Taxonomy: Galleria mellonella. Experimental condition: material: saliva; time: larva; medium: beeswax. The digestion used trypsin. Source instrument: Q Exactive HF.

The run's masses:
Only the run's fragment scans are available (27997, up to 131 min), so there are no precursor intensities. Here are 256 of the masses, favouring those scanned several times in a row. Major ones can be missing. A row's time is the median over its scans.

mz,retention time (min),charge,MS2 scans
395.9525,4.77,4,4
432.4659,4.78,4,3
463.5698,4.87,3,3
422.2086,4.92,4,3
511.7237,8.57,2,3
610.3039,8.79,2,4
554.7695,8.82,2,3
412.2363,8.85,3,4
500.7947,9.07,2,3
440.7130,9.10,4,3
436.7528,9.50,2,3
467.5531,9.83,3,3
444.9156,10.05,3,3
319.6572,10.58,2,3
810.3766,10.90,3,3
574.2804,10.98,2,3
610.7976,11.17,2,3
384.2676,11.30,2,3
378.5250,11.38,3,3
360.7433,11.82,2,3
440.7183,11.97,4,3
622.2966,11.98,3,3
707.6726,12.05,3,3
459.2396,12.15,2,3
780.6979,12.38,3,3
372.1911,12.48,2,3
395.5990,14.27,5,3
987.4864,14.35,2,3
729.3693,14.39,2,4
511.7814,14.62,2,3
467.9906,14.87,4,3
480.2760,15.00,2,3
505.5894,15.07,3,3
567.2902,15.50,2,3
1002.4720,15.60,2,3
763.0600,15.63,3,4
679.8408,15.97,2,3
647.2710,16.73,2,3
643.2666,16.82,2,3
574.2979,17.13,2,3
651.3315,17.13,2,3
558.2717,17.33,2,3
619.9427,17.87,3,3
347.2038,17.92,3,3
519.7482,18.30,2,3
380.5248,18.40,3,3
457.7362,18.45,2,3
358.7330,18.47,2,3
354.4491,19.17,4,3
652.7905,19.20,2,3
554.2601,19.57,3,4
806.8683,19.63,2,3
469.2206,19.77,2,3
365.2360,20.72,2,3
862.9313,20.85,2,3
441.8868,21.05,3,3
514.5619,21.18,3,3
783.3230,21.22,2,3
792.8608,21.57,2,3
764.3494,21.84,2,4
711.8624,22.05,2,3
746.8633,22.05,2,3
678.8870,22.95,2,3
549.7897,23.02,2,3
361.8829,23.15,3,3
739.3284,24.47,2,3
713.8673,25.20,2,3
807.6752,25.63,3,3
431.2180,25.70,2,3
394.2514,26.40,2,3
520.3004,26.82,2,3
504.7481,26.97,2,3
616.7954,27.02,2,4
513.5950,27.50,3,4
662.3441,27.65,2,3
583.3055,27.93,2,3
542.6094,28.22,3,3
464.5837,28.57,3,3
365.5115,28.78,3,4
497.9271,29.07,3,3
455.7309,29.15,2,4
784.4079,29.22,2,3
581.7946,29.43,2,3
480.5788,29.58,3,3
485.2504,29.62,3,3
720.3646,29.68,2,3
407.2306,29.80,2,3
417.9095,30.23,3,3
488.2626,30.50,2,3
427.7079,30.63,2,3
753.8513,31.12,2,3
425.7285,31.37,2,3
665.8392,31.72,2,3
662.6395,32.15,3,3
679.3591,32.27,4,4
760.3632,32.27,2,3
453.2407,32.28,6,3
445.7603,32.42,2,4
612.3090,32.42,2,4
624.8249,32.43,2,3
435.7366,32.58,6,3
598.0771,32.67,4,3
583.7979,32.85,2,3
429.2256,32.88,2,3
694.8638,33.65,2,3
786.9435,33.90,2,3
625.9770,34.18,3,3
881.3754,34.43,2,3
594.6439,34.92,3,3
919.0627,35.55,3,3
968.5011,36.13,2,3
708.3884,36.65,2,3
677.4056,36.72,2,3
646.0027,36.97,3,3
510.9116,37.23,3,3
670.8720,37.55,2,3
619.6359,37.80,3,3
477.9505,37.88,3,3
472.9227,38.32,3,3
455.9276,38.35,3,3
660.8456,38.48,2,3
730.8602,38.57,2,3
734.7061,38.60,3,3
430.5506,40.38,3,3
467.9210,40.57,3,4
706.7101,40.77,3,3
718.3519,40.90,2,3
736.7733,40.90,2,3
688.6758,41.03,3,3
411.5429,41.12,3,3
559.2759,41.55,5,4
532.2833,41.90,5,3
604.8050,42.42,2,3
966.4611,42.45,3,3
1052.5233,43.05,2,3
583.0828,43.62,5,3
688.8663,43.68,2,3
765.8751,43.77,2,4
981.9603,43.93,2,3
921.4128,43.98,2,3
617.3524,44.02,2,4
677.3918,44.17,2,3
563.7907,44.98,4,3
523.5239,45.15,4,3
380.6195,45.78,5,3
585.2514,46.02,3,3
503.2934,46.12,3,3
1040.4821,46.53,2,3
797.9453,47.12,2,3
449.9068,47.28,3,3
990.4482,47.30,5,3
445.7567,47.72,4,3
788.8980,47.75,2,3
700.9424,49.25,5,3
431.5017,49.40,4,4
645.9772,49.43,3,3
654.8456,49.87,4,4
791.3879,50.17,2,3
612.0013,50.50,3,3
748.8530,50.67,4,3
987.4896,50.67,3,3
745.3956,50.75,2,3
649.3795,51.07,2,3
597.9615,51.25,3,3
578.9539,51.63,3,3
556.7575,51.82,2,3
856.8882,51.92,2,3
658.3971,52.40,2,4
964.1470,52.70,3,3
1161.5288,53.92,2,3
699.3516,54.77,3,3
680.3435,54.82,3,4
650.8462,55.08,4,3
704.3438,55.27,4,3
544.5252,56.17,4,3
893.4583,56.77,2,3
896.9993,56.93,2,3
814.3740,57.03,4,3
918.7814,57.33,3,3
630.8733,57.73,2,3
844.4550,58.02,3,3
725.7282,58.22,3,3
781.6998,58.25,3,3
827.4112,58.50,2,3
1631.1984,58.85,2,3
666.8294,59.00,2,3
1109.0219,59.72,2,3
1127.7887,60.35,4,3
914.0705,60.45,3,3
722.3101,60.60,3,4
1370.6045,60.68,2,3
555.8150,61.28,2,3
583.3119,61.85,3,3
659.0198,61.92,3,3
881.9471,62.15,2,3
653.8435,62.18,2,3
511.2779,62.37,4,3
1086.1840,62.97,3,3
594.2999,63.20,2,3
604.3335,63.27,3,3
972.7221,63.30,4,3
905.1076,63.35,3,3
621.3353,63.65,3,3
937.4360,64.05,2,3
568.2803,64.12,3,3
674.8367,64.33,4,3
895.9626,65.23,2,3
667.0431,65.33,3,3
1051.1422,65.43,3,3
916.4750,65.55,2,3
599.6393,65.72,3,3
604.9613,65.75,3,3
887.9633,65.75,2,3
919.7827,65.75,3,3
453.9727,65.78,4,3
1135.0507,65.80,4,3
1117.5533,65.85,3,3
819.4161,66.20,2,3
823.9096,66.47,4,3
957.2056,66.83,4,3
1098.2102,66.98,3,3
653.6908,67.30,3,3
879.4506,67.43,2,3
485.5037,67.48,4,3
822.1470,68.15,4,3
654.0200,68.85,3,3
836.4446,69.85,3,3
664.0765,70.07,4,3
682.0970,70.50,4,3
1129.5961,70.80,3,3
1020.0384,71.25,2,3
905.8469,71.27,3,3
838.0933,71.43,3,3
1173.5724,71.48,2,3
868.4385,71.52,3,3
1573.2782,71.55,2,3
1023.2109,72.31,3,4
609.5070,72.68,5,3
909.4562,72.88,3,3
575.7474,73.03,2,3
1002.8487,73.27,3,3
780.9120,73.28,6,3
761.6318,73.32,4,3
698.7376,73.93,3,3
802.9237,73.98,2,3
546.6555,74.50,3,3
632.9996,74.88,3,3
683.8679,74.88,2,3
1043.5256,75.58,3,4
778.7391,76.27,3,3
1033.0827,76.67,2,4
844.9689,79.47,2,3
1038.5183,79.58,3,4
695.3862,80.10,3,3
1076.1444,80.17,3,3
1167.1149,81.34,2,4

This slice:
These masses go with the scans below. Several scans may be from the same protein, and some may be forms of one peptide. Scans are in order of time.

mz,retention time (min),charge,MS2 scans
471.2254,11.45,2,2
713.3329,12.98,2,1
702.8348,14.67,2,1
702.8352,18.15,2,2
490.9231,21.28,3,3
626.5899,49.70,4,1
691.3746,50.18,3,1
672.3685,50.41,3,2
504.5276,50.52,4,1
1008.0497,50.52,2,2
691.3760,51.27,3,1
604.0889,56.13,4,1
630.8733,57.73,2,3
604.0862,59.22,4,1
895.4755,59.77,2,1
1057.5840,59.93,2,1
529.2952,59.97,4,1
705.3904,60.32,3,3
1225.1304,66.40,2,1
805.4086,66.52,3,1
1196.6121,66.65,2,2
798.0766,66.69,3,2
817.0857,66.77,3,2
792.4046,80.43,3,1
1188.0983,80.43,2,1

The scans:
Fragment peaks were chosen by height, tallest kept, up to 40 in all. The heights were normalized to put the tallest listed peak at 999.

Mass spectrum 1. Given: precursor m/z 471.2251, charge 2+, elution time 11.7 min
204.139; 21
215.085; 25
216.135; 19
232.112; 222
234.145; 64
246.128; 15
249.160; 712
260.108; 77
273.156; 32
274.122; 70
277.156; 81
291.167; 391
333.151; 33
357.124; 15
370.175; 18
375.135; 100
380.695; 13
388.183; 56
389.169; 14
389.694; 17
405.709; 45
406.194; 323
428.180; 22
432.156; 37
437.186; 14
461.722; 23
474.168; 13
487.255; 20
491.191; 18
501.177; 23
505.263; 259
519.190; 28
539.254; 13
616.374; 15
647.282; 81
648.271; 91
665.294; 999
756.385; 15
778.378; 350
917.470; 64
Peak identities:
m/z 234.145: y2 +SK
m/z 291.167: y3 +G
m/z 406.194: y4 +D
m/z 505.263: y5 +V
m/z 665.294: y6 +C[Carbamidomethyl]
m/z 333.151: y6²⁺
m/z 778.378: y7 +L
m/z 389.694: y7²⁺
m/z 277.156: b2 +YL
m/z 437.186: b3 +C[Carbamidomethyl]
m/z 216.135: y2-H2O
m/z 273.156: y3-H2O
m/z 388.183: y4-H2O
m/z 389.169: y4-NH3
m/z 487.255: y5-H2O
m/z 647.282: y6-H2O
m/z 648.271: y6-NH3
m/z 249.160: a2
m/z 232.112: int. C[Carbamidomethyl]V-CO
m/z 246.128: int. LC[Carbamidomethyl]-CO
m/z 260.108: int. C[Carbamidomethyl]V
m/z 274.122: int. LC[Carbamidomethyl]
m/z 375.135: int. C[Carbamidomethyl]VD
m/z 432.156: int. C[Carbamidomethyl]VDG
Suggested sequence: YLC[Carbamidomethyl]VDGSK (0.99)

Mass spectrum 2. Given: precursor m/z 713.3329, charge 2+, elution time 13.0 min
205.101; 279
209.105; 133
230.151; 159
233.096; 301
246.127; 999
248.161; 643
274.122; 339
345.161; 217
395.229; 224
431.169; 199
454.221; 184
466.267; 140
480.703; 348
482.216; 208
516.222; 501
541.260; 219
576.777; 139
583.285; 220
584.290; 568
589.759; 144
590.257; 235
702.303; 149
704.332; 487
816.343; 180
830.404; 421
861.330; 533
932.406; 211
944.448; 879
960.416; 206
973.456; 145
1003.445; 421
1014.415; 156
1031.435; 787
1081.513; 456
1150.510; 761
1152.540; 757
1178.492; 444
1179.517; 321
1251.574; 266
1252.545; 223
Peak identities:
m/z 248.161: y2 +TK
m/z 395.229: y3 +F
m/z 466.267: y4 +A
m/z 830.404: y8
m/z 944.448: y9 +N
m/z 1081.513: y10 +H
m/z 541.260: y10²⁺
m/z 1152.540: y11 +A
m/z 576.777: y11²⁺
m/z 274.122: b2 +C[Carbamidomethyl]L
m/z 345.161: b3 +A
m/z 482.216: b4 +H
m/z 861.330: b8
m/z 431.169: b8²⁺
m/z 480.703: b9²⁺ +V
m/z 1031.435: b10 +A
m/z 516.222: b10²⁺
m/z 589.759: b11²⁺ +F
m/z 230.151: y2-H2O
m/z 1014.415: b10-NH3
m/z 246.127: a2
m/z 454.221: a4
m/z 1003.445: a10
m/z 704.332: prec-H2O²⁺
m/z 209.105: int. AH
Suggested sequence: C[Carbamidomethyl]LAHNGGEVAFTK with a sodium ion in place of a proton (+21.982 Da) (unlocalised) (0.90)

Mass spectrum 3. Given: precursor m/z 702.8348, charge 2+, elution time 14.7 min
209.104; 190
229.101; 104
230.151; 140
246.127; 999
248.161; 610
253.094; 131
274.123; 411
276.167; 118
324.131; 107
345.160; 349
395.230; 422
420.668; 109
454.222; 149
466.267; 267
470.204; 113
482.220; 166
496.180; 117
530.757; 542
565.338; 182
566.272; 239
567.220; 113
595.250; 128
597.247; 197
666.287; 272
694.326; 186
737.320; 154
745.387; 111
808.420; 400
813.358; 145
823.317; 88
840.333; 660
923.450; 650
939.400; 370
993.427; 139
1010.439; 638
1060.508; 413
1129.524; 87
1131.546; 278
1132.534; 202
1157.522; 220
Relative to scan 2, the neutral mass is about 21.00 Da lighter. The peaks in common include scan 2's b2, b3, b4, y2, y3 and y4. Shifted by that mass, divided by the ion's charge: that scan's b8 to 840.333, b8²⁺ to 420.668, b9²⁺ to 470.204, b10 to 1010.439, y9 to 923.450.
Peak identities:
m/z 248.161: y2 +TK
m/z 395.230: y3 +F
m/z 466.267: y4 +A
m/z 565.338: y5 +V
m/z 808.420: y8 +GGE
m/z 923.450: y9 +N[Deamidated]
m/z 1060.508: y10 +H
m/z 530.757: y10²⁺
m/z 1131.546: y11 +A
m/z 566.272: y11²⁺
m/z 274.123: b2 +C[Carbamidomethyl]L
m/z 345.160: b3 +A
m/z 482.220: b4 +H
m/z 597.247: b5 +N[Deamidated]
m/z 840.333: b8 +GGE
m/z 420.668: b8²⁺
m/z 939.400: b9 +V
m/z 470.204: b9²⁺
m/z 1010.439: b10 +A
m/z 230.151: y2-H2O
m/z 246.127: a2
m/z 454.222: a4
m/z 694.326: prec-NH3²⁺
m/z 209.104: int. AH
m/z 253.094: int. HN[Deamidated]
m/z 324.131: int. AHN[Deamidated]
Suggested sequence: C[Carbamidomethyl]LAHN[Deamidated]GGEVAFTK (0.99)

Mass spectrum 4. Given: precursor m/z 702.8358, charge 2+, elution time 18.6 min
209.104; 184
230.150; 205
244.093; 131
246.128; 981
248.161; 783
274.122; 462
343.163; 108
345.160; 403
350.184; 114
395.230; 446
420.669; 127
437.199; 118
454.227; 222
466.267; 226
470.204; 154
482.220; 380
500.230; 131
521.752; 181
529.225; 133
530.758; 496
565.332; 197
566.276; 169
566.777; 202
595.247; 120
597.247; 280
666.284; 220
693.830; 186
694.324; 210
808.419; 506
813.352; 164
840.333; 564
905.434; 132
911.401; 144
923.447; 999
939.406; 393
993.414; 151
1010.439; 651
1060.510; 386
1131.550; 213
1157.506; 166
Same precursor as scan 3, but 4 min later. Shared peaks include that scan's y4, y5, y8, y9, y10, y10²⁺, y11 and y11²⁺.
Peak identities:
m/z 248.161: y2 +TK
m/z 395.230: y3 +F
m/z 466.267: y4 +A
m/z 565.332: y5 +V
m/z 808.419: y8 +GGE
m/z 923.447: y9 +N[Deamidated]
m/z 1060.510: y10 +H
m/z 530.758: y10²⁺
m/z 1131.550: y11 +A
m/z 566.276: y11²⁺
m/z 274.122: b2 +C[Carbamidomethyl]L
m/z 345.160: b3 +A
m/z 482.220: b4 +H
m/z 597.247: b5 +N[Deamidated]
m/z 840.333: b8 +GGE
m/z 420.669: b8²⁺
m/z 939.406: b9 +V
m/z 470.204: b9²⁺
m/z 1010.439: b10 +A
m/z 1157.506: b11 +F
m/z 230.150: y2-H2O
m/z 905.434: y9-H2O
m/z 521.752: y10-H2O²⁺
m/z 993.414: b10-NH3
m/z 246.128: a2
m/z 454.227: a4
m/z 911.401: a9
m/z 693.830: prec-H2O²⁺
m/z 694.324: prec-NH3²⁺
m/z 209.104: int. AH
m/z 244.093: int. GGE
m/z 343.163: int. GGEV
m/z 566.777: y11²⁺ 13C
Suggested sequence: C[Carbamidomethyl]LAHN[Deamidated]GGEVAFTK (0.99)

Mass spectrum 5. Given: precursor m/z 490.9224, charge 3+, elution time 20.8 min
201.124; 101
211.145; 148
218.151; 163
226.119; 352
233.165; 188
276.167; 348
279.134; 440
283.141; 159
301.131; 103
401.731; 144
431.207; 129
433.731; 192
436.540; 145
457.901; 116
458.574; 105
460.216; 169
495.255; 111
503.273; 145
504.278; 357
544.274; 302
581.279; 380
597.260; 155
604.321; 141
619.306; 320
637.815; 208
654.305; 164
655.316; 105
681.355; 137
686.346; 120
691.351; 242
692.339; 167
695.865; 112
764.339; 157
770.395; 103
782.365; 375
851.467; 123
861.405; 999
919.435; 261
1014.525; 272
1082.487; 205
Peak identities:
m/z 503.273: y4
m/z 604.321: y5 +T
m/z 861.405: y7 +PC[Carbamidomethyl]
m/z 431.207: y7²⁺
m/z 495.255: y8²⁺ +K
m/z 581.279: y10²⁺ +GD
m/z 637.815: y11²⁺ +I
m/z 686.346: y12²⁺ +P
m/z 457.901: y12³⁺
Suggested sequence: VPIGDKPC[Carbamidomethyl]TWAAR (0.99)

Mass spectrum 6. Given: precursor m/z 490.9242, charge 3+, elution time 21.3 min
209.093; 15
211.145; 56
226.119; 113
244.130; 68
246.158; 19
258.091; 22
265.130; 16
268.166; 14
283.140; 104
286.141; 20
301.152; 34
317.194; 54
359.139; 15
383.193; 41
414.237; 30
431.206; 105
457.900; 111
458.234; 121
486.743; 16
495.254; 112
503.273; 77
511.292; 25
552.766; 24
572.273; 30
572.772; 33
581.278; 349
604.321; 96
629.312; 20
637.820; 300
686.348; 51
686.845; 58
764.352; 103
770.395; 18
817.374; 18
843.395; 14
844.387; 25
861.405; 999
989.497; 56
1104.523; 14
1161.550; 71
Same precursor as scan 5. Recurring here: scan 5's y5, y7, y7²⁺, y8²⁺, y10²⁺, y11²⁺, y12²⁺ and y12³⁺.
Peak identities:
m/z 246.158: y2 +AR
m/z 317.194: y3 +A
m/z 503.273: y4 +W
m/z 604.321: y5 +T
m/z 764.352: y6 +C[Carbamidomethyl]
m/z 861.405: y7 +P
m/z 431.206: y7²⁺
m/z 989.497: y8 +K
m/z 495.254: y8²⁺
m/z 1104.523: y9 +D
m/z 552.766: y9²⁺
m/z 1161.550: y10 +G
m/z 581.278: y10²⁺
m/z 637.820: y11²⁺ +I
m/z 686.348: y12²⁺ +P
m/z 457.900: y12³⁺
m/z 843.395: y7-H2O
m/z 844.387: y7-NH3
m/z 486.743: y8-NH3²⁺
m/z 572.273: y10-H2O²⁺
m/z 629.312: y11-NH3²⁺
m/z 211.145: int. PI
m/z 244.130: int. DK
m/z 258.091: int. PC[Carbamidomethyl]
m/z 268.166: int. PIG
m/z 286.141: int. IGD
m/z 301.152: int. GDK
m/z 359.139: int. PC[Carbamidomethyl]T
m/z 383.193: int. PIGD
m/z 414.237: int. IGDK
m/z 511.292: int. PIGDK
m/z 458.234: y12³⁺ 13C
m/z 572.772: y10-H2O²⁺ 13C
m/z 686.845: y12²⁺ 13C
Suggested sequence: VPIGDKPC[Carbamidomethyl]TWAAR (0.99)

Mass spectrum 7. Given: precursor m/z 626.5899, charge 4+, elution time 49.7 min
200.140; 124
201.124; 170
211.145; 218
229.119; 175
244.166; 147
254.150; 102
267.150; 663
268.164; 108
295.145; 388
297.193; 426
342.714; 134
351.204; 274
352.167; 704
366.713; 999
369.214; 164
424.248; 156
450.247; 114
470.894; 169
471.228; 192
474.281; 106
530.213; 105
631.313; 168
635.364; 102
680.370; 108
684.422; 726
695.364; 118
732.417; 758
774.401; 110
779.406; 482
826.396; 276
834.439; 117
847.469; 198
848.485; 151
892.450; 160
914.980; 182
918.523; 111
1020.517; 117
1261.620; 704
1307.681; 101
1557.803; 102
Peak identities:
m/z 450.247: y3 +QFR
m/z 635.364: y4 +K[Carbamidomethyl]
m/z 366.713: y5²⁺ +P
m/z 1261.620: y10
m/z 631.313: y10²⁺
m/z 695.364: y11²⁺ +K
m/z 1557.803: y13 +PA
m/z 779.406: y13²⁺
m/z 914.980: y16²⁺ +GTI
m/z 680.370: y18³⁺ +PL
m/z 295.145: b2 +FF
m/z 352.167: b3 +G
m/z 267.150: a2
m/z 200.140: int. AK
m/z 211.145: int. LP
m/z 268.164: int. GLP
m/z 297.193: int. PAK
m/z 369.214: int. PLGT
m/z 530.213: int. PSTED
Suggested sequence: FFGLPLGTIPAKPSTEDPK[Carbamidomethyl]QFR (0.90)

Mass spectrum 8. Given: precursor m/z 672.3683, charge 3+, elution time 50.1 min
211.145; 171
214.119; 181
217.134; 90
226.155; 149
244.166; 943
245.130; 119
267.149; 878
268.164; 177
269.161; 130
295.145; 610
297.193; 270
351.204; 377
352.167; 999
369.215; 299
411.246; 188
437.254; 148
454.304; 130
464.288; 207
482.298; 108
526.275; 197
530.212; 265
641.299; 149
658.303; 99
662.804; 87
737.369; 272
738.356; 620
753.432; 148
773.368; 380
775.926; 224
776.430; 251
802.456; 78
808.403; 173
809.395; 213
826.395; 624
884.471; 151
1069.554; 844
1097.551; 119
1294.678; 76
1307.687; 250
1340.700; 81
Against scan 7, this peptide measures about 488.25 Da lighter. Shared peaks include scan 7's b2 and b3. Moved by the same mass: scan 7's y10 to 773.368 (y7 here), y13 to 1069.554 (y10 here).
Peak identities:
m/z 244.166: y2 +PK
m/z 773.368: y7
m/z 1069.554: y10 +PAK
m/z 1340.700: y13 +GTI
m/z 775.926: y15²⁺ +PL
m/z 295.145: b2 +FF
m/z 352.167: b3 +G
m/z 226.155: y2-H2O
m/z 658.303: y6-H2O
m/z 526.275: y10-H2O²⁺
m/z 267.149: a2
m/z 211.145: int. LP
m/z 268.164: int. GLP
m/z 297.193: int. PAK
m/z 369.215: int. PLGT
m/z 482.298: int. PLGTI
m/z 530.212: int. PSTED
m/z 776.430: y15²⁺ 13C
Suggested sequence: FFGLPLGTIPAKPSTEDPK (0.90)

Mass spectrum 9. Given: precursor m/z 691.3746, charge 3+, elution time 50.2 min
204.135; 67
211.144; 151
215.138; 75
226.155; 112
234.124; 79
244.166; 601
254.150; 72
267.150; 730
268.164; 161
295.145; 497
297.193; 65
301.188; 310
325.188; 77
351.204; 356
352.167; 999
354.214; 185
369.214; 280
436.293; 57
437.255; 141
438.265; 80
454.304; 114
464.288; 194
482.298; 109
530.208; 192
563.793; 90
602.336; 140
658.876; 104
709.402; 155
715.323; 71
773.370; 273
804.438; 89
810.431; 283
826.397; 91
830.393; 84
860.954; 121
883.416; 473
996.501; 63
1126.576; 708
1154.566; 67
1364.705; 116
Peak identities:
m/z 244.166: y2 +PK
m/z 773.370: y7
m/z 1126.576: y10 +PAK[Carbamidomethyl]
m/z 563.793: y10²⁺
m/z 804.438: y15²⁺
m/z 295.145: b2 +FF
m/z 352.167: b3 +G
m/z 226.155: y2-H2O
m/z 267.150: a2
m/z 211.144: int. LP
m/z 215.138: int. TI
m/z 268.164: int. GLP
m/z 354.214: int. PAK[Carbamidomethyl]
m/z 369.214: int. PLGT
m/z 482.298: int. PLGTI
m/z 530.208: int. PSTED
Suggested sequence: FFGLPLGTIPAK[Carbamidomethyl]PSTEDPK (0.25) / FFGLPLGTIPAKPSTED[Carbamidomethyl]PK (0.05) / FFGLPLGTIPAKPSTE[Carbamidomethyl]DPK (0.05)
Positional isomers that this scan does not fully resolve.

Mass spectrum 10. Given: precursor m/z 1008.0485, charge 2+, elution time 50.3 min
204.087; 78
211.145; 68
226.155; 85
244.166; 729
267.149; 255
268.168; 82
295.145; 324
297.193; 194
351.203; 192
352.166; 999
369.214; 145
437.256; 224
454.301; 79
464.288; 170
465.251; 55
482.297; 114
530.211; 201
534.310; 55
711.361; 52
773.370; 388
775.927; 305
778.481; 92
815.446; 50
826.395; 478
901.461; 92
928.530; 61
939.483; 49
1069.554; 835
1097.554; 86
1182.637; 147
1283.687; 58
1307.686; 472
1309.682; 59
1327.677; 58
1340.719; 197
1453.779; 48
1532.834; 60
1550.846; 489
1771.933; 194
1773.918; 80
The same neutral mass as scan 8, at another charge and at about the same time. Recurring here: scan 8's b2, b3, y2, y7, y10, y13 and y15²⁺.
Peak identities:
m/z 244.166: y2 +PK
m/z 773.370: y7
m/z 901.461: y8 +K
m/z 1069.554: y10 +PA
m/z 1182.637: y11 +I
m/z 1283.687: y12 +T
m/z 1340.719: y13 +G
m/z 1550.846: y15 +PL
m/z 775.927: y15²⁺
m/z 295.145: b2 +FF
m/z 352.166: b3 +G
m/z 465.251: b4 +L
m/z 1771.933: b17
m/z 226.155: y2-H2O
m/z 1532.834: y15-H2O
m/z 815.446: b8-H2O
m/z 928.530: b9-H2O
m/z 267.149: a2
m/z 437.256: a4
m/z 211.145: int. LP
m/z 268.168: int. GLP
m/z 297.193: int. PAK
m/z 369.214: int. PLGT
m/z 482.297: int. PLGTI
m/z 530.211: int. PSTED
Suggested sequence: FFGLPLGTIPAKPSTEDPK (0.99)

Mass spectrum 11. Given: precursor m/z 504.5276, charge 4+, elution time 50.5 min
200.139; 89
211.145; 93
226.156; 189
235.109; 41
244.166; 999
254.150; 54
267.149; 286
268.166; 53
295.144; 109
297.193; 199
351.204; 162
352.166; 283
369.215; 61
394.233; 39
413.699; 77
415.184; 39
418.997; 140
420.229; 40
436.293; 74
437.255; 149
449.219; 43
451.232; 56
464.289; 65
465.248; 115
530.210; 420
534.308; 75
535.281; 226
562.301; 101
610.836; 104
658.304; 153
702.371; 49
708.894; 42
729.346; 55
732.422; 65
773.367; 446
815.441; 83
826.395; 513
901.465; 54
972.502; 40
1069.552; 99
Same neutral mass as scan 10, in a different charge state and at about the same time. Recurring here: scan 10's b2, b3, b4, y2, y7, y8 and y10.
Peak identities:
m/z 244.166: y2 +PK
m/z 773.367: y7
m/z 901.465: y8 +K
m/z 451.232: y8²⁺
m/z 972.502: y9 +A
m/z 1069.552: y10 +P
m/z 535.281: y10²⁺
m/z 295.144: b2 +FF
m/z 352.166: b3 +G
m/z 465.248: b4 +L
m/z 562.301: b5 +P
m/z 226.156: y2-H2O
m/z 658.304: y6-H2O
m/z 815.441: b8-H2O
m/z 267.149: a2
m/z 437.255: a4
m/z 534.308: a5
m/z 200.139: int. AK
m/z 211.145: int. LP
m/z 268.166: int. GLP
m/z 297.193: int. PAK
m/z 369.215: int. PLGT
m/z 415.184: int. PSTE
m/z 530.210: int. PSTED
Suggested sequence: FFGLPLGTIPAKPSTEDPK (0.99)

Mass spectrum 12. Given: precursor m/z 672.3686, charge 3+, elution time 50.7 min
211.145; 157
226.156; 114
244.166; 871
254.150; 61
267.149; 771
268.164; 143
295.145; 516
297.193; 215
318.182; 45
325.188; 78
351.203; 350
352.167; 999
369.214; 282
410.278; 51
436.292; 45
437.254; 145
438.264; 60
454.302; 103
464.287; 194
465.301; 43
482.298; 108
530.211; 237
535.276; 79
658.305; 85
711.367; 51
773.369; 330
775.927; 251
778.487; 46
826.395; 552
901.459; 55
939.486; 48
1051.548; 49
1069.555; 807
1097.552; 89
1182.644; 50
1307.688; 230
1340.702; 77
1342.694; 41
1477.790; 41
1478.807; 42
Same precursor as scan 8. Recurring here: scan 8's b2, b3, y2, y7, y10, y13 and y15²⁺.
Peak identities:
m/z 244.166: y2 +PK
m/z 773.369: y7
m/z 901.459: y8 +K
m/z 1069.555: y10 +PA
m/z 535.276: y10²⁺
m/z 1182.644: y11 +I
m/z 1340.702: y13 +GT
m/z 775.927: y15²⁺ +PL
m/z 295.145: b2 +FF
m/z 352.167: b3 +G
m/z 226.156: y2-H2O
m/z 658.305: y6-H2O
m/z 1051.548: y10-H2O
m/z 267.149: a2
m/z 211.145: int. LP
m/z 268.164: int. GLP
m/z 297.193: int. PAK
m/z 318.182: int. FGL
m/z 369.214: int. PLGT
m/z 410.278: int. IPAK
m/z 482.298: int. PLGTI
m/z 530.211: int. PSTED
Suggested sequence: FFGLPLGTIPAKPSTEDPK (0.99)

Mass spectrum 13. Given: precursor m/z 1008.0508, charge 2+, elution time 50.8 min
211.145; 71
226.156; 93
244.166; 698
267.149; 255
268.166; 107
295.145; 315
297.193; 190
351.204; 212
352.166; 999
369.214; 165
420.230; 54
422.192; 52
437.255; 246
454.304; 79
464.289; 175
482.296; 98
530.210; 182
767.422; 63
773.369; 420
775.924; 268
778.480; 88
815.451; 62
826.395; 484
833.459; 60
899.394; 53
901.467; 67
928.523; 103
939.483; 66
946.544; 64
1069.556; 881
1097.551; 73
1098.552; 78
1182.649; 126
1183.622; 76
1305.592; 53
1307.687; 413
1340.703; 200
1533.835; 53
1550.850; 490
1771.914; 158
Same neutral mass as scan 12, at another charge and at about the same time. Recurring here: that scan's b3, y2, y7, y8, y10, y11, y13 and y15²⁺.
Peak identities:
m/z 244.166: y2 +PK
m/z 773.369: y7
m/z 901.467: y8 +K
m/z 1069.556: y10 +PA
m/z 1182.649: y11 +I
m/z 1340.703: y13 +GT
m/z 1550.850: y15 +PL
m/z 775.924: y15²⁺
m/z 295.145: b2 +FF
m/z 352.166: b3 +G
m/z 833.459: b8
m/z 946.544: b9 +I
m/z 226.156: y2-H2O
m/z 1533.835: y15-NH3
m/z 767.422: y15-NH3²⁺
m/z 815.451: b8-H2O
m/z 267.149: a2
m/z 211.145: int. LP
m/z 268.166: int. GLP
m/z 297.193: int. PAK
m/z 369.214: int. PLGT
m/z 482.296: int. PLGTI
m/z 530.210: int. PSTED
Suggested sequence: FFGLPLGTIPAKPSTEDPK (0.99)

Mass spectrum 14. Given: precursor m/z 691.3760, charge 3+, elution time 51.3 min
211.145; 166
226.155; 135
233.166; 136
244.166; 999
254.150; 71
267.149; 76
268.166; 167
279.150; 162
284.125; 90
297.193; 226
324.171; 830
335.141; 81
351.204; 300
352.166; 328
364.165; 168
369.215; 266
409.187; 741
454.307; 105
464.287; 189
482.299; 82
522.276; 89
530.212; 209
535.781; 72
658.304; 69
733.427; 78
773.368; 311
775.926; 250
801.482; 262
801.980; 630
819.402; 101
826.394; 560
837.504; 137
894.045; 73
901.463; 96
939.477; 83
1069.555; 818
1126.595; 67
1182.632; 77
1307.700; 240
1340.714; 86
Relative to scan 13, the neutral mass is about 57.02 Da heavier. The peaks in common include scan 13's y2, y7, y8, y10, y11, y13 and y15²⁺. Moved by the same mass: scan 13's b2 to 352.166, b3 to 409.187.
Peak identities:
m/z 244.166: y2 +PK
m/z 773.368: y7
m/z 901.463: y8 +K
m/z 1069.555: y10 +PA
m/z 1182.632: y11 +I
m/z 1340.714: y13 +GT
m/z 775.926: y15²⁺ +PL
m/z 352.166: b2 +[Carbamidomethyl]-FF
m/z 409.187: b3 +G
m/z 522.276: b4 +L
m/z 226.155: y2-H2O
m/z 658.304: y6-H2O
m/z 324.171: a2
m/z 211.145: int. LP
m/z 268.166: int. GLP
m/z 297.193: int. PAK
m/z 369.215: int. PLGT
m/z 482.299: int. PLGTI
m/z 530.212: int. PSTED
Suggested sequence: [Carbamidomethyl]-FFGLPLGTIPAKPSTEDPK (0.75)

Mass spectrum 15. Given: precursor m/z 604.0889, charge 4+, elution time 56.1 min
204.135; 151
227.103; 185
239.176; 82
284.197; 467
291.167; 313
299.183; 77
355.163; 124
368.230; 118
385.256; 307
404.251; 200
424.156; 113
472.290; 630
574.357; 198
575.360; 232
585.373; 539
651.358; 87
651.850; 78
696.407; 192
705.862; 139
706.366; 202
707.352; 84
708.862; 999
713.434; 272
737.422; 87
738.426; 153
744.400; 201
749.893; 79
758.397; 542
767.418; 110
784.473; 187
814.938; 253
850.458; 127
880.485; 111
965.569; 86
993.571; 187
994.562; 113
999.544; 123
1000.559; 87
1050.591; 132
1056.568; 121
Peak identities:
m/z 385.256: y3 +PLR
m/z 472.290: y4 +S
m/z 585.373: y5 +L
m/z 713.434: y6 +Q
m/z 784.473: y7 +A
m/z 299.183: b3 +AAR
m/z 880.485: b8
m/z 993.571: b9 +I
m/z 1050.591: b10 +G
m/z 651.358: b12²⁺ +HN
m/z 708.862: b13²⁺ +D
m/z 758.397: b14²⁺ +V
m/z 814.938: b15²⁺ +L
m/z 850.458: b16²⁺ +A
m/z 368.230: y3-NH3
m/z 696.407: y6-NH3
m/z 749.893: b14-NH3²⁺
m/z 965.569: a9
m/z 284.197: int. GLI
m/z 424.156: int. GHND
Suggested sequence: AARPWQGLIGHNDVLAQLSPLR isolated at M+1 (0.90)

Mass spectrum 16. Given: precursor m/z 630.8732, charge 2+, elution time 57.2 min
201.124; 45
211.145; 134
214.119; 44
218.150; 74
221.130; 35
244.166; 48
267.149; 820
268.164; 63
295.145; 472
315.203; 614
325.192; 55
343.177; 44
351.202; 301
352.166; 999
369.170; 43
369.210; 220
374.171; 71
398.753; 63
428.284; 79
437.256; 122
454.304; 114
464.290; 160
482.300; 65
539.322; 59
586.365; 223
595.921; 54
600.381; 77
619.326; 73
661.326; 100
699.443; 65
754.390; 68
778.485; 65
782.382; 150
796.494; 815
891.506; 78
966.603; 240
Compared with scan 11, the neutral mass is about 754.35 Da lighter. The peaks in common include scan 11's b2 and b3. Moved by the same mass: that scan's y9 to 218.150 (y2 here), y10 to 315.203 (y3 here).
Peak identities:
m/z 218.150: y2 +AK
m/z 315.203: y3 +P
m/z 428.284: y4 +I
m/z 586.365: y6 +GT
m/z 699.443: y7 +L
m/z 796.494: y8 +P
m/z 398.753: y8²⁺
m/z 966.603: y10 +GL
m/z 295.145: b2 +FF
m/z 352.166: b3 +G
m/z 201.124: y2-NH3
m/z 778.485: y8-H2O
m/z 267.149: a2
m/z 211.145: int. LP
m/z 482.300: int. PLGTI
Suggested sequence: FFGLPLGTIPAK (0.99)

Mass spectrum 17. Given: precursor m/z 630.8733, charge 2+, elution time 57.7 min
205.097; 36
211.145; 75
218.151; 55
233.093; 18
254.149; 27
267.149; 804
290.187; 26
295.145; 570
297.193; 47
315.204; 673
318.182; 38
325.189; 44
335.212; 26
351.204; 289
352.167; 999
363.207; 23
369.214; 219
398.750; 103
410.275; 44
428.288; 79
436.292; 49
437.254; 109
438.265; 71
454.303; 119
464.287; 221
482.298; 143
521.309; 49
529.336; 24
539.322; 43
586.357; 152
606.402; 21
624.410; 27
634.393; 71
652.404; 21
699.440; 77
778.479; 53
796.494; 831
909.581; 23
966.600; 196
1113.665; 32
Same precursor as scan 16. Recurring here: scan 16's y2, y3, y4, y6, y7, y8, y8²⁺ and y10.
Peak identities:
m/z 218.151: y2 +AK
m/z 315.204: y3 +P
m/z 428.288: y4 +I
m/z 529.336: y5 +T
m/z 586.357: y6 +G
m/z 699.440: y7 +L
m/z 796.494: y8 +P
m/z 398.750: y8²⁺
m/z 909.581: y9 +L
m/z 966.600: y10 +G
m/z 1113.665: y11 +F
m/z 295.145: b2 +FF
m/z 352.167: b3 +G
m/z 297.193: y3-H2O
m/z 410.275: y4-H2O
m/z 778.479: y8-H2O
m/z 267.149: a2
m/z 205.097: int. FG
m/z 211.145: int. LP
m/z 318.182: int. FGL
m/z 369.214: int. PLGT
m/z 482.298: int. PLGTI
Suggested sequence: FFGLPLGTIPAK (0.99)

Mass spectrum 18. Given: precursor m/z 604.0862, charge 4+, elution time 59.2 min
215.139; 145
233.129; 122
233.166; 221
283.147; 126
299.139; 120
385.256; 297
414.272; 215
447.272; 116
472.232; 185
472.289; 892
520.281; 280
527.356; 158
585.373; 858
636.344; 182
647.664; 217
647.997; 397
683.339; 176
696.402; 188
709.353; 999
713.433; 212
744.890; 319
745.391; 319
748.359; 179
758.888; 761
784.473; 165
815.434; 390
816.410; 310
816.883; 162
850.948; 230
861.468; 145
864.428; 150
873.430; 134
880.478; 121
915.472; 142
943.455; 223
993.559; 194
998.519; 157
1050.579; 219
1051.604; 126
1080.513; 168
Peak identities:
m/z 385.256: y3 +PLR
m/z 472.289: y4 +S
m/z 585.373: y5 +L
m/z 713.433: y6 +Q
m/z 784.473: y7 +A
m/z 880.478: b8
m/z 993.559: b9 +I
m/z 1050.579: b10 +G
m/z 709.353: b13²⁺ +HN[Deamidated]D
m/z 758.888: b14²⁺ +V
m/z 815.434: b15²⁺ +L
m/z 850.948: b16²⁺ +A
m/z 696.402: y6-NH3
m/z 283.147: b5-NH3²⁺
Suggested sequence: AARPWQGLIGHN[Deamidated]DVLAQLSPLR (0.85)

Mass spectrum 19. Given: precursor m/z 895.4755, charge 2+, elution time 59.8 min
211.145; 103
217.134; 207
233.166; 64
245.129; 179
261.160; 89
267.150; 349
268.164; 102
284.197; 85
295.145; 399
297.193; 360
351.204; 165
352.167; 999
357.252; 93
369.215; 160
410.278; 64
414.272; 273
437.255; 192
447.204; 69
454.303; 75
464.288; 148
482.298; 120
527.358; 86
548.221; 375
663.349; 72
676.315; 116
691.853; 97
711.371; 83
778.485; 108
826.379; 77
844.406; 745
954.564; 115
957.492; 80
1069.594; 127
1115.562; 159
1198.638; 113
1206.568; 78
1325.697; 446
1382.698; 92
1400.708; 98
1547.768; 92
Compared with scan 11, the neutral mass is about 225.14 Da lighter. Shared peaks include that scan's b2 and b3. Shifted by that mass: that scan's y7 to 548.221 (y5 here), y8 to 676.315 (y6 here), y10 to 844.406 (y8 here).
Peak identities:
m/z 548.221: y5
m/z 676.315: y6 +K
m/z 844.406: y8 +PA
m/z 957.492: y9 +I
m/z 1115.562: y11 +GT
m/z 1325.697: y13 +PL
m/z 663.349: y13²⁺
m/z 295.145: b2 +FF
m/z 352.167: b3 +G
m/z 267.150: a2
m/z 211.145: int. LP
m/z 268.164: int. GLP
m/z 297.193: int. PAK
m/z 369.215: int. PLGT
m/z 410.278: int. IPAK
m/z 482.298: int. PLGTI
Suggested sequence: FFGLPLGTIPAKPSTED (0.99)

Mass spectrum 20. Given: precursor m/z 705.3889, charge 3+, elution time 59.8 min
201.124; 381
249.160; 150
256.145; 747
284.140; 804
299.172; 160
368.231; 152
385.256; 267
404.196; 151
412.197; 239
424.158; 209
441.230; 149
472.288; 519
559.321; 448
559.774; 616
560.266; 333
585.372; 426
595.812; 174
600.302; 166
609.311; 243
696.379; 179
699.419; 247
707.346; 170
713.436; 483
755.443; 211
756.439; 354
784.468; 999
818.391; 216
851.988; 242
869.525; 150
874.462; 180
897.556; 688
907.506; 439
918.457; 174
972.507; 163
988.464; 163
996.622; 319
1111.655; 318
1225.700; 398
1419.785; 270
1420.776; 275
Compared with scan 18, this peptide measures about 299.17 Da lighter. Recurring here: scan 18's y3, y4, y5, y6 and y7. Shifted by that mass, divided by the ion's charge: scan 18's b13²⁺ to 559.774 (b10²⁺ here), b14²⁺ to 609.311 (b11²⁺ here).
Peak identities:
m/z 385.256: y3 +PLR
m/z 472.288: y4 +S
m/z 585.372: y5 +L
m/z 713.436: y6 +Q
m/z 784.468: y7 +A
m/z 897.556: y8 +L
m/z 996.622: y9 +V
m/z 1111.655: y10 +D
m/z 1225.700: y11 +N
m/z 1419.785: y13 +GH
m/z 851.988: y16²⁺ +GLI
m/z 284.140: b2 +PW
m/z 412.197: b3 +Q
m/z 559.774: b10²⁺
m/z 609.311: b11²⁺ +V
m/z 368.231: y3-NH3
m/z 907.506: y17-NH3²⁺
m/z 600.302: b11-H2O²⁺
m/z 256.145: a2
m/z 201.124: int. LS
m/z 299.172: int. QGL
m/z 424.158: int. GHND
m/z 1420.776: y13 13C
Suggested sequence: PWQGLIGHNDVLAQLSPLR (0.99)

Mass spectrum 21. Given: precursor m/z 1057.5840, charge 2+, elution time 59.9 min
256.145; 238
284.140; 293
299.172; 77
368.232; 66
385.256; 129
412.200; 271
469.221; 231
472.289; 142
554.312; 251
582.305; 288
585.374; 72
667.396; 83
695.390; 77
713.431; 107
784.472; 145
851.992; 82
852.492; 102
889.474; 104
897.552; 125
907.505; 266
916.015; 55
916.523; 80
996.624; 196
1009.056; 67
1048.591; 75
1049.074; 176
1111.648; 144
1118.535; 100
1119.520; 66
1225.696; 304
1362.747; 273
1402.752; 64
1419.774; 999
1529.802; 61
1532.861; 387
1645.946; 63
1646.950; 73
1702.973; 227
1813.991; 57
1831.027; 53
Same neutral mass as scan 20, at another charge and at about the same time. Recurring here: scan 20's y6, y7, y8, y9, y10, y11, y13 and y16²⁺.
Peak identities:
m/z 385.256: y3 +PLR
m/z 472.289: y4 +S
m/z 585.374: y5 +L
m/z 713.431: y6 +Q
m/z 784.472: y7 +A
m/z 897.552: y8 +L
m/z 996.624: y9 +V
m/z 1111.648: y10 +D
m/z 1225.696: y11 +N
m/z 1362.747: y12 +H
m/z 1419.774: y13 +G
m/z 1532.861: y14 +I
m/z 1645.946: y15 +L
m/z 1702.973: y16 +G
m/z 851.992: y16²⁺
m/z 1831.027: y17 +Q
m/z 916.015: y17²⁺
m/z 1009.056: y18²⁺ +W
m/z 284.140: b2 +PW
m/z 412.200: b3 +Q
m/z 469.221: b4 +G
m/z 582.305: b5 +L
m/z 695.390: b6 +I
m/z 889.474: b8 +GH
m/z 1118.535: b10 +ND
m/z 1529.802: b14
m/z 368.232: y3-NH3
m/z 1402.752: y13-NH3
m/z 1813.991: y17-NH3
m/z 907.505: y17-NH3²⁺
m/z 256.145: a2
m/z 554.312: a5
m/z 667.396: a6
m/z 1049.074: prec-NH3²⁺
m/z 299.172: int. QGL
m/z 852.492: y16²⁺ 13C
m/z 916.523: y17²⁺ 13C
m/z 1646.950: y15 13C
Suggested sequence: PWQGLIGHNDVLAQLSPLR (0.99)

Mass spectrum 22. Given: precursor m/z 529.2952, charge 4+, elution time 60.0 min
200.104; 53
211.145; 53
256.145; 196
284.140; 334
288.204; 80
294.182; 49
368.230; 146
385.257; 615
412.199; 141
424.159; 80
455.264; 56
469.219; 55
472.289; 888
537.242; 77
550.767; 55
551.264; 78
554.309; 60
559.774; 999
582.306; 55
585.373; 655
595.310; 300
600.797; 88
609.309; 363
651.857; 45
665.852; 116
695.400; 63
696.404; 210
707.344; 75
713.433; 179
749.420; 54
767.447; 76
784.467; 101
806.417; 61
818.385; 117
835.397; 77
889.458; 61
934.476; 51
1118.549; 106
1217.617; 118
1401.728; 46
The same neutral mass as scan 21, at another charge and at about the same time. The peaks in common include scan 21's b4, b5, b10, y3, y4, y5, y6 and y7.
Peak identities:
m/z 288.204: y2 +LR
m/z 385.257: y3 +P
m/z 472.289: y4 +S
m/z 585.373: y5 +L
m/z 713.433: y6 +Q
m/z 784.467: y7 +A
m/z 284.140: b2 +PW
m/z 412.199: b3 +Q
m/z 469.219: b4 +G
m/z 582.306: b5 +L
m/z 1118.549: b10
m/z 559.774: b10²⁺
m/z 1217.617: b11 +V
m/z 609.309: b11²⁺
m/z 665.852: b12²⁺ +L
m/z 1401.728: b13 +A
m/z 368.230: y3-NH3
m/z 455.264: y4-NH3
m/z 696.404: y6-NH3
m/z 767.447: y7-NH3
m/z 550.767: b10-H2O²⁺
m/z 551.264: b10-NH3²⁺
m/z 600.797: b11-NH3²⁺
m/z 256.145: a2
m/z 554.309: a5
m/z 200.104: int. AQ
m/z 211.145: int. PL
m/z 424.159: int. GHND
Suggested sequence: PWQGLIGHNDVLAQLSPLR (0.99)

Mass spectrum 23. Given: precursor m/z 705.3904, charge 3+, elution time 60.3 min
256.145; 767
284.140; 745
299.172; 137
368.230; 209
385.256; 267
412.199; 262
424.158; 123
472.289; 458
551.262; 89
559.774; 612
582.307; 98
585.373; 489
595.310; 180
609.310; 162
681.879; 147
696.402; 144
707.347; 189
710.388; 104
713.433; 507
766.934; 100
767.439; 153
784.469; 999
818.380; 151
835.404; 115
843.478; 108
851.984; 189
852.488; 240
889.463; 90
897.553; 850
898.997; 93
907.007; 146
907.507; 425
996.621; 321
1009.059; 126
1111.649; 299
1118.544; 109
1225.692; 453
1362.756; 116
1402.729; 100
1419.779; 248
Same neutral mass as scan 22, in a different charge state and at about the same time. Recurring here: that scan's b10, b10²⁺, b11²⁺, y3, y4, y5, y6 and y7.
Peak identities:
m/z 385.256: y3 +PLR
m/z 472.289: y4 +S
m/z 585.373: y5 +L
m/z 713.433: y6 +Q
m/z 784.469: y7 +A
m/z 897.553: y8 +L
m/z 996.621: y9 +V
m/z 1111.649: y10 +D
m/z 1225.692: y11 +N
m/z 1362.756: y12 +H
m/z 681.879: y12²⁺
m/z 1419.779: y13 +G
m/z 710.388: y13²⁺
m/z 766.934: y14²⁺ +I
m/z 851.984: y16²⁺ +GL
m/z 1009.059: y18²⁺ +WQ
m/z 284.140: b2 +PW
m/z 412.199: b3 +Q
m/z 582.307: b5 +GL
m/z 889.463: b8 +IGH
m/z 1118.544: b10 +ND
m/z 559.774: b10²⁺
m/z 609.310: b11²⁺ +V
m/z 368.230: y3-NH3
m/z 696.402: y6-NH3
m/z 767.439: y7-NH3
m/z 843.478: y16-NH3²⁺
m/z 907.007: y17-H2O²⁺
m/z 907.507: y17-NH3²⁺
m/z 551.262: b10-NH3²⁺
m/z 256.145: a2
m/z 299.172: int. QGL
m/z 424.158: int. GHND
m/z 852.488: y16²⁺ 13C
Suggested sequence: PWQGLIGHNDVLAQLSPLR (0.99)

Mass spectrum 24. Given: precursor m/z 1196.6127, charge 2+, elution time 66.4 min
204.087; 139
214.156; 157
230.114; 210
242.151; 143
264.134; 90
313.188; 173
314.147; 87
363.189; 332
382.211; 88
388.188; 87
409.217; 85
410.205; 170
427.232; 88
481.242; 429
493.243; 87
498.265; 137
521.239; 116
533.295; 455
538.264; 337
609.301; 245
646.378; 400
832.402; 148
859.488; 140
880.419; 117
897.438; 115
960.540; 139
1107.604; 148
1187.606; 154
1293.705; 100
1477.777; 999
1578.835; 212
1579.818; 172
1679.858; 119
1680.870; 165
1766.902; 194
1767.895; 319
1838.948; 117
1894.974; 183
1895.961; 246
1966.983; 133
Peak identities:
m/z 363.189: y3 +SEK
m/z 533.295: y5 +GL
m/z 646.378: y6 +L
m/z 859.488: y8 +NV
m/z 960.540: y9 +T
m/z 1107.604: y10 +F
m/z 1293.705: y11 +W
m/z 1477.777: y13 +PS
m/z 1578.835: y14 +T
m/z 1679.858: y15 +T
m/z 1766.902: y16 +S
m/z 1894.974: y18 +GA
m/z 242.151: b2 +QL
m/z 313.188: b3 +A
m/z 427.232: b4 +N
m/z 498.265: b5 +A
m/z 409.217: b4-H2O
m/z 410.205: b4-NH3
m/z 481.242: b5-NH3
m/z 538.264: b6-NH3
m/z 609.301: b7-NH3
m/z 897.438: b10-H2O
m/z 214.156: a2
m/z 1187.606: prec-H2O²⁺
m/z 314.147: int. ANAG
m/z 1680.870: y15 13C
m/z 1767.895: y16 13C
m/z 1895.961: y18 13C
Suggested sequence: QLANAGASTTPSWFTNVLGLSEK (0.99)

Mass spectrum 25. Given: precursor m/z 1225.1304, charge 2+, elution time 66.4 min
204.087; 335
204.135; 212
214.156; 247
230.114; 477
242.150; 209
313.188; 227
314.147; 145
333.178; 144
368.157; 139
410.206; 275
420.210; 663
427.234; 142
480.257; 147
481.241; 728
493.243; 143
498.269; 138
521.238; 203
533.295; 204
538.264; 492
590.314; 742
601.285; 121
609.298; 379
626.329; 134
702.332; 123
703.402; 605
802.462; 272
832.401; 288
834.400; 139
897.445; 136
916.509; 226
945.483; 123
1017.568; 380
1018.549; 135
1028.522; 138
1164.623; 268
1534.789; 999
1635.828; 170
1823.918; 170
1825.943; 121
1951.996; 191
Against scan 24, this peptide measures about 57.04 Da heavier. Shared peaks include scan 24's b2, b3, b4 and b5. Shifted by that mass: that scan's y6 to 703.402, y8 to 916.509, y9 to 1017.568, y10 to 1164.623, y13 to 1534.789.
Peak identities:
m/z 204.135: y1 +K[Carbamidomethyl]
m/z 333.178: y2 +E
m/z 420.210: y3 +S
m/z 533.295: y4 +L
m/z 590.314: y5 +G
m/z 703.402: y6 +L
m/z 802.462: y7 +V
m/z 916.509: y8 +N
m/z 1017.568: y9 +T
m/z 1164.623: y10 +F
m/z 1534.789: y13 +PSW
m/z 1635.828: y14 +T
m/z 1823.918: y16 +ST
m/z 1951.996: y18 +GA
m/z 242.150: b2 +QL
m/z 313.188: b3 +A
m/z 427.234: b4 +N
m/z 498.269: b5 +A
m/z 626.329: b7 +GA
m/z 410.206: b4-NH3
m/z 480.257: b5-H2O
m/z 481.241: b5-NH3
m/z 538.264: b6-NH3
m/z 609.298: b7-NH3
m/z 897.445: b10-H2O
m/z 214.156: a2
m/z 314.147: int. ANAG
Suggested sequence: QLANAGASTTPSWFTNVLGLSEK[Carbamidomethyl] (0.60) / QLANAGASTTPSWFTNVLGLSE[Carbamidomethyl]K (0.15)
Positional isomers that this scan does not fully resolve.

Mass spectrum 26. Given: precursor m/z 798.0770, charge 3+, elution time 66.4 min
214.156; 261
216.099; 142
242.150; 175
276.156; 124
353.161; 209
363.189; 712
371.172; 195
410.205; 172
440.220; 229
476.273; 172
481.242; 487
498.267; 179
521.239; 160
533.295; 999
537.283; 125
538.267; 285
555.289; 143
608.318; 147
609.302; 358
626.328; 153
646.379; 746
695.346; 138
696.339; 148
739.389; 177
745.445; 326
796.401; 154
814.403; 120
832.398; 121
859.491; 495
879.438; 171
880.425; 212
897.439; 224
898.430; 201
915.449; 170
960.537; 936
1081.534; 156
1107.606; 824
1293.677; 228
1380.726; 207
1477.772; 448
Same neutral mass as scan 24, at another charge and at about the same time. The peaks in common include scan 24's y3, y5, y6, y8, y9, y10, y11 and y13.
Peak identities:
m/z 276.156: y2 +EK
m/z 363.189: y3 +S
m/z 476.273: y4 +L
m/z 533.295: y5 +G
m/z 646.379: y6 +L
m/z 745.445: y7 +V
m/z 859.491: y8 +N
m/z 960.537: y9 +T
m/z 1107.606: y10 +F
m/z 1293.677: y11 +W
m/z 1380.726: y12 +S
m/z 1477.772: y13 +P
m/z 739.389: y13²⁺
m/z 242.150: b2 +QL
m/z 498.267: b5 +ANA
m/z 555.289: b6 +G
m/z 626.328: b7 +A
m/z 814.403: b9 +ST
m/z 915.449: b10 +T
m/z 410.205: b4-NH3
m/z 481.242: b5-NH3
m/z 537.283: b6-H2O
m/z 538.267: b6-NH3
m/z 608.318: b7-H2O
m/z 609.302: b7-NH3
m/z 695.346: b8-H2O
m/z 696.339: b8-NH3
m/z 796.401: b9-H2O
m/z 897.439: b10-H2O
m/z 898.430: b10-NH3
m/z 1081.534: b12-H2O
m/z 214.156: a2
m/z 216.099: int. TN
m/z 353.161: int. PSW-H2O
m/z 371.172: int. PSW
Suggested sequence: QLANAGASTTPSWFTNVLGLSEK (0.99)

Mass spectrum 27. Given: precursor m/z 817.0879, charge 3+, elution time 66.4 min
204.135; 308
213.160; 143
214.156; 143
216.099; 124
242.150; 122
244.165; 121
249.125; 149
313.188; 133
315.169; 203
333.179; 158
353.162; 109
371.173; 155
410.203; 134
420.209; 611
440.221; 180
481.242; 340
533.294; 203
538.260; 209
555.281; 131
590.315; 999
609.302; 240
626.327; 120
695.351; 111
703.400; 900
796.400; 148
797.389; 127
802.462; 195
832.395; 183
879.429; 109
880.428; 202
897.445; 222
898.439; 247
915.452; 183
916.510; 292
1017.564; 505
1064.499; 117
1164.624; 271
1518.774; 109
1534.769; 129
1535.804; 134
Compared with scan 24, the neutral mass is about 57.03 Da heavier. The peaks in common include scan 24's b2 and b3. Shifted by that mass: that scan's y3 to 420.209, y5 to 590.315, y6 to 703.400, y8 to 916.510, y9 to 1017.564.
Peak identities:
m/z 204.135: y1 +K[Carbamidomethyl]
m/z 333.179: y2 +E
m/z 420.209: y3 +S
m/z 533.294: y4 +L
m/z 590.315: y5 +G
m/z 703.400: y6 +L
m/z 802.462: y7 +V
m/z 916.510: y8 +N
m/z 1017.564: y9 +T
m/z 1164.624: y10 +F
m/z 1534.769: y13 +PSW
m/z 242.150: b2 +QL
m/z 313.188: b3 +A
m/z 555.281: b6 +NAG
m/z 626.327: b7 +A
m/z 915.452: b10 +STT
m/z 315.169: y2-H2O
m/z 410.203: b4-NH3
m/z 481.242: b5-NH3
m/z 538.260: b6-NH3
m/z 609.302: b7-NH3
m/z 695.351: b8-H2O
m/z 796.400: b9-H2O
m/z 797.389: b9-NH3
m/z 897.445: b10-H2O
m/z 898.439: b10-NH3
m/z 214.156: a2
m/z 213.160: int. VL
m/z 216.099: int. TN
m/z 249.125: int. FT
m/z 353.162: int. PSW-H2O
m/z 371.173: int. PSW
Suggested sequence: QLANAGASTTPSWFTNVLGLSEK[Carbamidomethyl] (0.60) / QLANAGASTTPSWFTNVLGLSE[Carbamidomethyl]K (0.15)
Positional isomers that this scan does not fully resolve.

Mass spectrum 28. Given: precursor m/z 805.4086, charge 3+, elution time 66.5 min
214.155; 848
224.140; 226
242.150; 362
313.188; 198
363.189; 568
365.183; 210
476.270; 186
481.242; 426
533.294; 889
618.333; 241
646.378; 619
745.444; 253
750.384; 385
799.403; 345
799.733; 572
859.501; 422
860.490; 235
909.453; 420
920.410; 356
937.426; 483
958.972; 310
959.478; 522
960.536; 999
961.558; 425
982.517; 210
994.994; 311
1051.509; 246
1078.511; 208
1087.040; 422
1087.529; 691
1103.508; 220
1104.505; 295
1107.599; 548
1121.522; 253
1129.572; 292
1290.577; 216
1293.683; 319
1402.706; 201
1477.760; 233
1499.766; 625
Peak identities: -
Suggested sequence: no confident match

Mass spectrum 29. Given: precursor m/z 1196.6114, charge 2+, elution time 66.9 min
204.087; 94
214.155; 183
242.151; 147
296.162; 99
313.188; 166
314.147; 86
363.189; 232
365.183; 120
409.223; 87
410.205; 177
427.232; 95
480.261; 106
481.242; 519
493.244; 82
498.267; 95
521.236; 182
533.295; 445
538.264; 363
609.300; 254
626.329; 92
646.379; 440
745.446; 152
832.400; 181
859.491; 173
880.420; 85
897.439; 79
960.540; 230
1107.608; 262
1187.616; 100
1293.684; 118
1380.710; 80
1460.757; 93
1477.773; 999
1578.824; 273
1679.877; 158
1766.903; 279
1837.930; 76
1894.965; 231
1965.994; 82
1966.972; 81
Same neutral mass as scan 26, at another charge and at about the same time. Recurring here: that scan's y6, y7, y8, y9, y10, y11, y12 and y13.
Peak identities:
m/z 363.189: y3 +SEK
m/z 533.295: y5 +GL
m/z 646.379: y6 +L
m/z 745.446: y7 +V
m/z 859.491: y8 +N
m/z 960.540: y9 +T
m/z 1107.608: y10 +F
m/z 1293.684: y11 +W
m/z 1380.710: y12 +S
m/z 1477.773: y13 +P
m/z 1578.824: y14 +T
m/z 1679.877: y15 +T
m/z 1766.903: y16 +S
m/z 1837.930: y17 +A
m/z 1894.965: y18 +G
m/z 1965.994: y19 +A
m/z 242.151: b2 +QL
m/z 313.188: b3 +A
m/z 427.232: b4 +N
m/z 498.267: b5 +A
m/z 626.329: b7 +GA
m/z 1460.757: y13-NH3
m/z 296.162: b3-NH3
m/z 409.223: b4-H2O
m/z 410.205: b4-NH3
m/z 480.261: b5-H2O
m/z 481.242: b5-NH3
m/z 538.264: b6-NH3
m/z 609.300: b7-NH3
m/z 897.439: b10-H2O
m/z 214.155: a2
m/z 1187.616: prec-H2O²⁺
m/z 314.147: int. ANAG
Suggested sequence: QLANAGASTTPSWFTNVLGLSEK (0.99)

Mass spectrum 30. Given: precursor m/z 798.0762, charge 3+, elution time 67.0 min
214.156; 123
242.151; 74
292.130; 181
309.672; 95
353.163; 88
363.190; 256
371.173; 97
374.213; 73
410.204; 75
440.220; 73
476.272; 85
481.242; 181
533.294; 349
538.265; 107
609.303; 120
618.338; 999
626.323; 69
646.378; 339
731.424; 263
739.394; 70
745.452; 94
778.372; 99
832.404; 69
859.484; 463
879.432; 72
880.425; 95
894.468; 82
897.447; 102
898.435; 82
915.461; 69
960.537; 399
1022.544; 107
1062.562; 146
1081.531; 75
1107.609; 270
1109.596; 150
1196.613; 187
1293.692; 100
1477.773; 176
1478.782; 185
Same neutral mass as scan 29, in a different charge state and at about the same time. Shared peaks include scan 29's y5, y6, y7, y8, y9, y10, y11 and y13.
Peak identities:
m/z 363.190: y3 +SEK
m/z 476.272: y4 +L
m/z 533.294: y5 +G
m/z 646.378: y6 +L
m/z 745.452: y7 +V
m/z 859.484: y8 +N
m/z 960.537: y9 +T
m/z 1107.609: y10 +F
m/z 1293.692: y11 +W
m/z 1477.773: y13 +PS
m/z 739.394: y13²⁺
m/z 242.151: b2 +QL
m/z 626.323: b7
m/z 915.461: b10 +STT
m/z 410.204: b4-NH3
m/z 481.242: b5-NH3
m/z 538.265: b6-NH3
m/z 609.303: b7-NH3
m/z 897.447: b10-H2O
m/z 898.435: b10-NH3
m/z 1081.531: b12-H2O
m/z 214.156: a2
m/z 1196.613: prec²⁺
m/z 353.163: int. PSW-H2O
m/z 371.173: int. PSW
m/z 1478.782: y13 13C
Suggested sequence: QLANAGASTTPSWFTNVLGLSEK (0.99)

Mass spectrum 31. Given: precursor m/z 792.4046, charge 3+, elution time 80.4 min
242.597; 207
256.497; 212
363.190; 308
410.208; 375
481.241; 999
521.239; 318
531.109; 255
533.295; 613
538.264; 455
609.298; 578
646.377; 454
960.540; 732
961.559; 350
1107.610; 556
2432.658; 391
Against scan 30, this peptide measures about 17.01 Da lighter. The peaks in common include that scan's y3, y5, y6, y9 and y10. Moved by the same mass: scan 30's b7 to 609.298.
Peak identities:
m/z 363.190: y3 +SEK
m/z 533.295: y5 +GL
m/z 646.377: y6 +L
m/z 960.540: y9 +TNV
m/z 1107.610: y10 +F
m/z 410.208: b4
m/z 481.241: b5 +A
m/z 538.264: b6 +G
m/z 609.298: b7 +A
m/z 521.239: b6-NH3
Suggested sequence: [Gln->pyro-Glu]-QLANAGASTTPSWFTNVLGLSEK (0.90)

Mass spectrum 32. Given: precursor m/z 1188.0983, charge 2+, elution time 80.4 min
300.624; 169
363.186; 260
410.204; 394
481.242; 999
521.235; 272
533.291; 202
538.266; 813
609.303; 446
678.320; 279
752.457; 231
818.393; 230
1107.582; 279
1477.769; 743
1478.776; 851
The same neutral mass as scan 31, in a different charge state and at about the same time. Shared peaks include that scan's b4, b5, b6, b7, y3 and y5.
Peak identities:
m/z 363.186: y3 +SEK
m/z 533.291: y5 +GL
m/z 1107.582: y10
m/z 1477.769: y13 +PSW
m/z 410.204: b4
m/z 481.242: b5 +A
m/z 538.266: b6 +G
m/z 609.303: b7 +A
m/z 521.235: b6-NH3
m/z 678.320: b8-H2O
m/z 1478.776: y13 13C
Suggested sequence: [Gln->pyro-Glu]-QLANAGASTTPSWFTNVLGLSEK (0.90)

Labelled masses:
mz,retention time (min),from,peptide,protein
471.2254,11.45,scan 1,YLC[Carbamidomethyl]VDGSK,Transferrin (Q6UQ29)
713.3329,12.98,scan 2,C[Carbamidomethyl]LAHNGGEVAFTK + a sodium ion in place of a proton (+21.982 Da) (site open),Transferrin (Q6UQ29)
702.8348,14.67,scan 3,C[Carbamidomethyl]LAHN[Deamidated]GGEVAFTK,Transferrin (Q6UQ29)
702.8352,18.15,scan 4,C[Carbamidomethyl]LAHN[Deamidated]GGEVAFTK,Transferrin (Q6UQ29)
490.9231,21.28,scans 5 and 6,VPIGDKPC[Carbamidomethyl]TWAAR,Transferrin (Q6UQ29)
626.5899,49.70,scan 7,FFGLPLGTIPAKPSTEDPK[Carbamidomethyl]QFR,Transferrin (Q6UQ29)
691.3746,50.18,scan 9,FFGLPLGTIPAK[Carbamidomethyl]PSTEDPK (only a guess),"Transferrin (Q6UQ29), if the peptide is right"
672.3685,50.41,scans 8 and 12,FFGLPLGTIPAKPSTEDPK,Transferrin (Q6UQ29)
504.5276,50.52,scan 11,FFGLPLGTIPAKPSTEDPK,Transferrin (Q6UQ29)
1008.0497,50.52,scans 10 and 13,FFGLPLGTIPAKPSTEDPK,Transferrin (Q6UQ29)
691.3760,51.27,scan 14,[Carbamidomethyl]-FFGLPLGTIPAKPSTEDPK (uncertain),"Transferrin (Q6UQ29), if the peptide is right"
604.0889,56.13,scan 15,AARPWQGLIGHNDVLAQLSPLR isolated at M+1,Transferrin (Q6UQ29)
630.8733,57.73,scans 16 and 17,FFGLPLGTIPAK,Transferrin (Q6UQ29)
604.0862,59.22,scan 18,AARPWQGLIGHN[Deamidated]DVLAQLSPLR,Transferrin (Q6UQ29)
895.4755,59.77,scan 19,FFGLPLGTIPAKPSTED,Transferrin (Q6UQ29)
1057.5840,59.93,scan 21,PWQGLIGHNDVLAQLSPLR,Transferrin (Q6UQ29)
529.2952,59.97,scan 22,PWQGLIGHNDVLAQLSPLR,Transferrin (Q6UQ29)
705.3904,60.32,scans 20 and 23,PWQGLIGHNDVLAQLSPLR,Transferrin (Q6UQ29)
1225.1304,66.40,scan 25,QLANAGASTTPSWFTNVLGLSEK[Carbamidomethyl] (uncertain),"Transferrin (Q6UQ29), if the peptide is right"
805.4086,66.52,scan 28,no label,-
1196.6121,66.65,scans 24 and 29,QLANAGASTTPSWFTNVLGLSEK,Transferrin (Q6UQ29)
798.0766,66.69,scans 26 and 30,QLANAGASTTPSWFTNVLGLSEK,Transferrin (Q6UQ29)
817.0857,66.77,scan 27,QLANAGASTTPSWFTNVLGLSEK[Carbamidomethyl] (uncertain),"Transferrin (Q6UQ29), if the peptide is right"
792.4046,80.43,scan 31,[Gln->pyro-Glu]-QLANAGASTTPSWFTNVLGLSEK,Transferrin (Q6UQ29)
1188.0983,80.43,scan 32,[Gln->pyro-Glu]-QLANAGASTTPSWFTNVLGLSEK,Transferrin (Q6UQ29)

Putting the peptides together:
- Scans 1, 2, 3, 4, 5, 6, 7, 8, 10, 11, 12, 13, 15, 16, 17, 18, 19, 20, 21, 22, 23, 24, 26, 29, 30, 31 and 32: 10 peptides of Transferrin (LOC113509694, Q6UQ29). These scans cover residues 227-239, 246-307 and 312-334 of its 680 residues. Scans 9, 14, 25 and 27 may belong here too.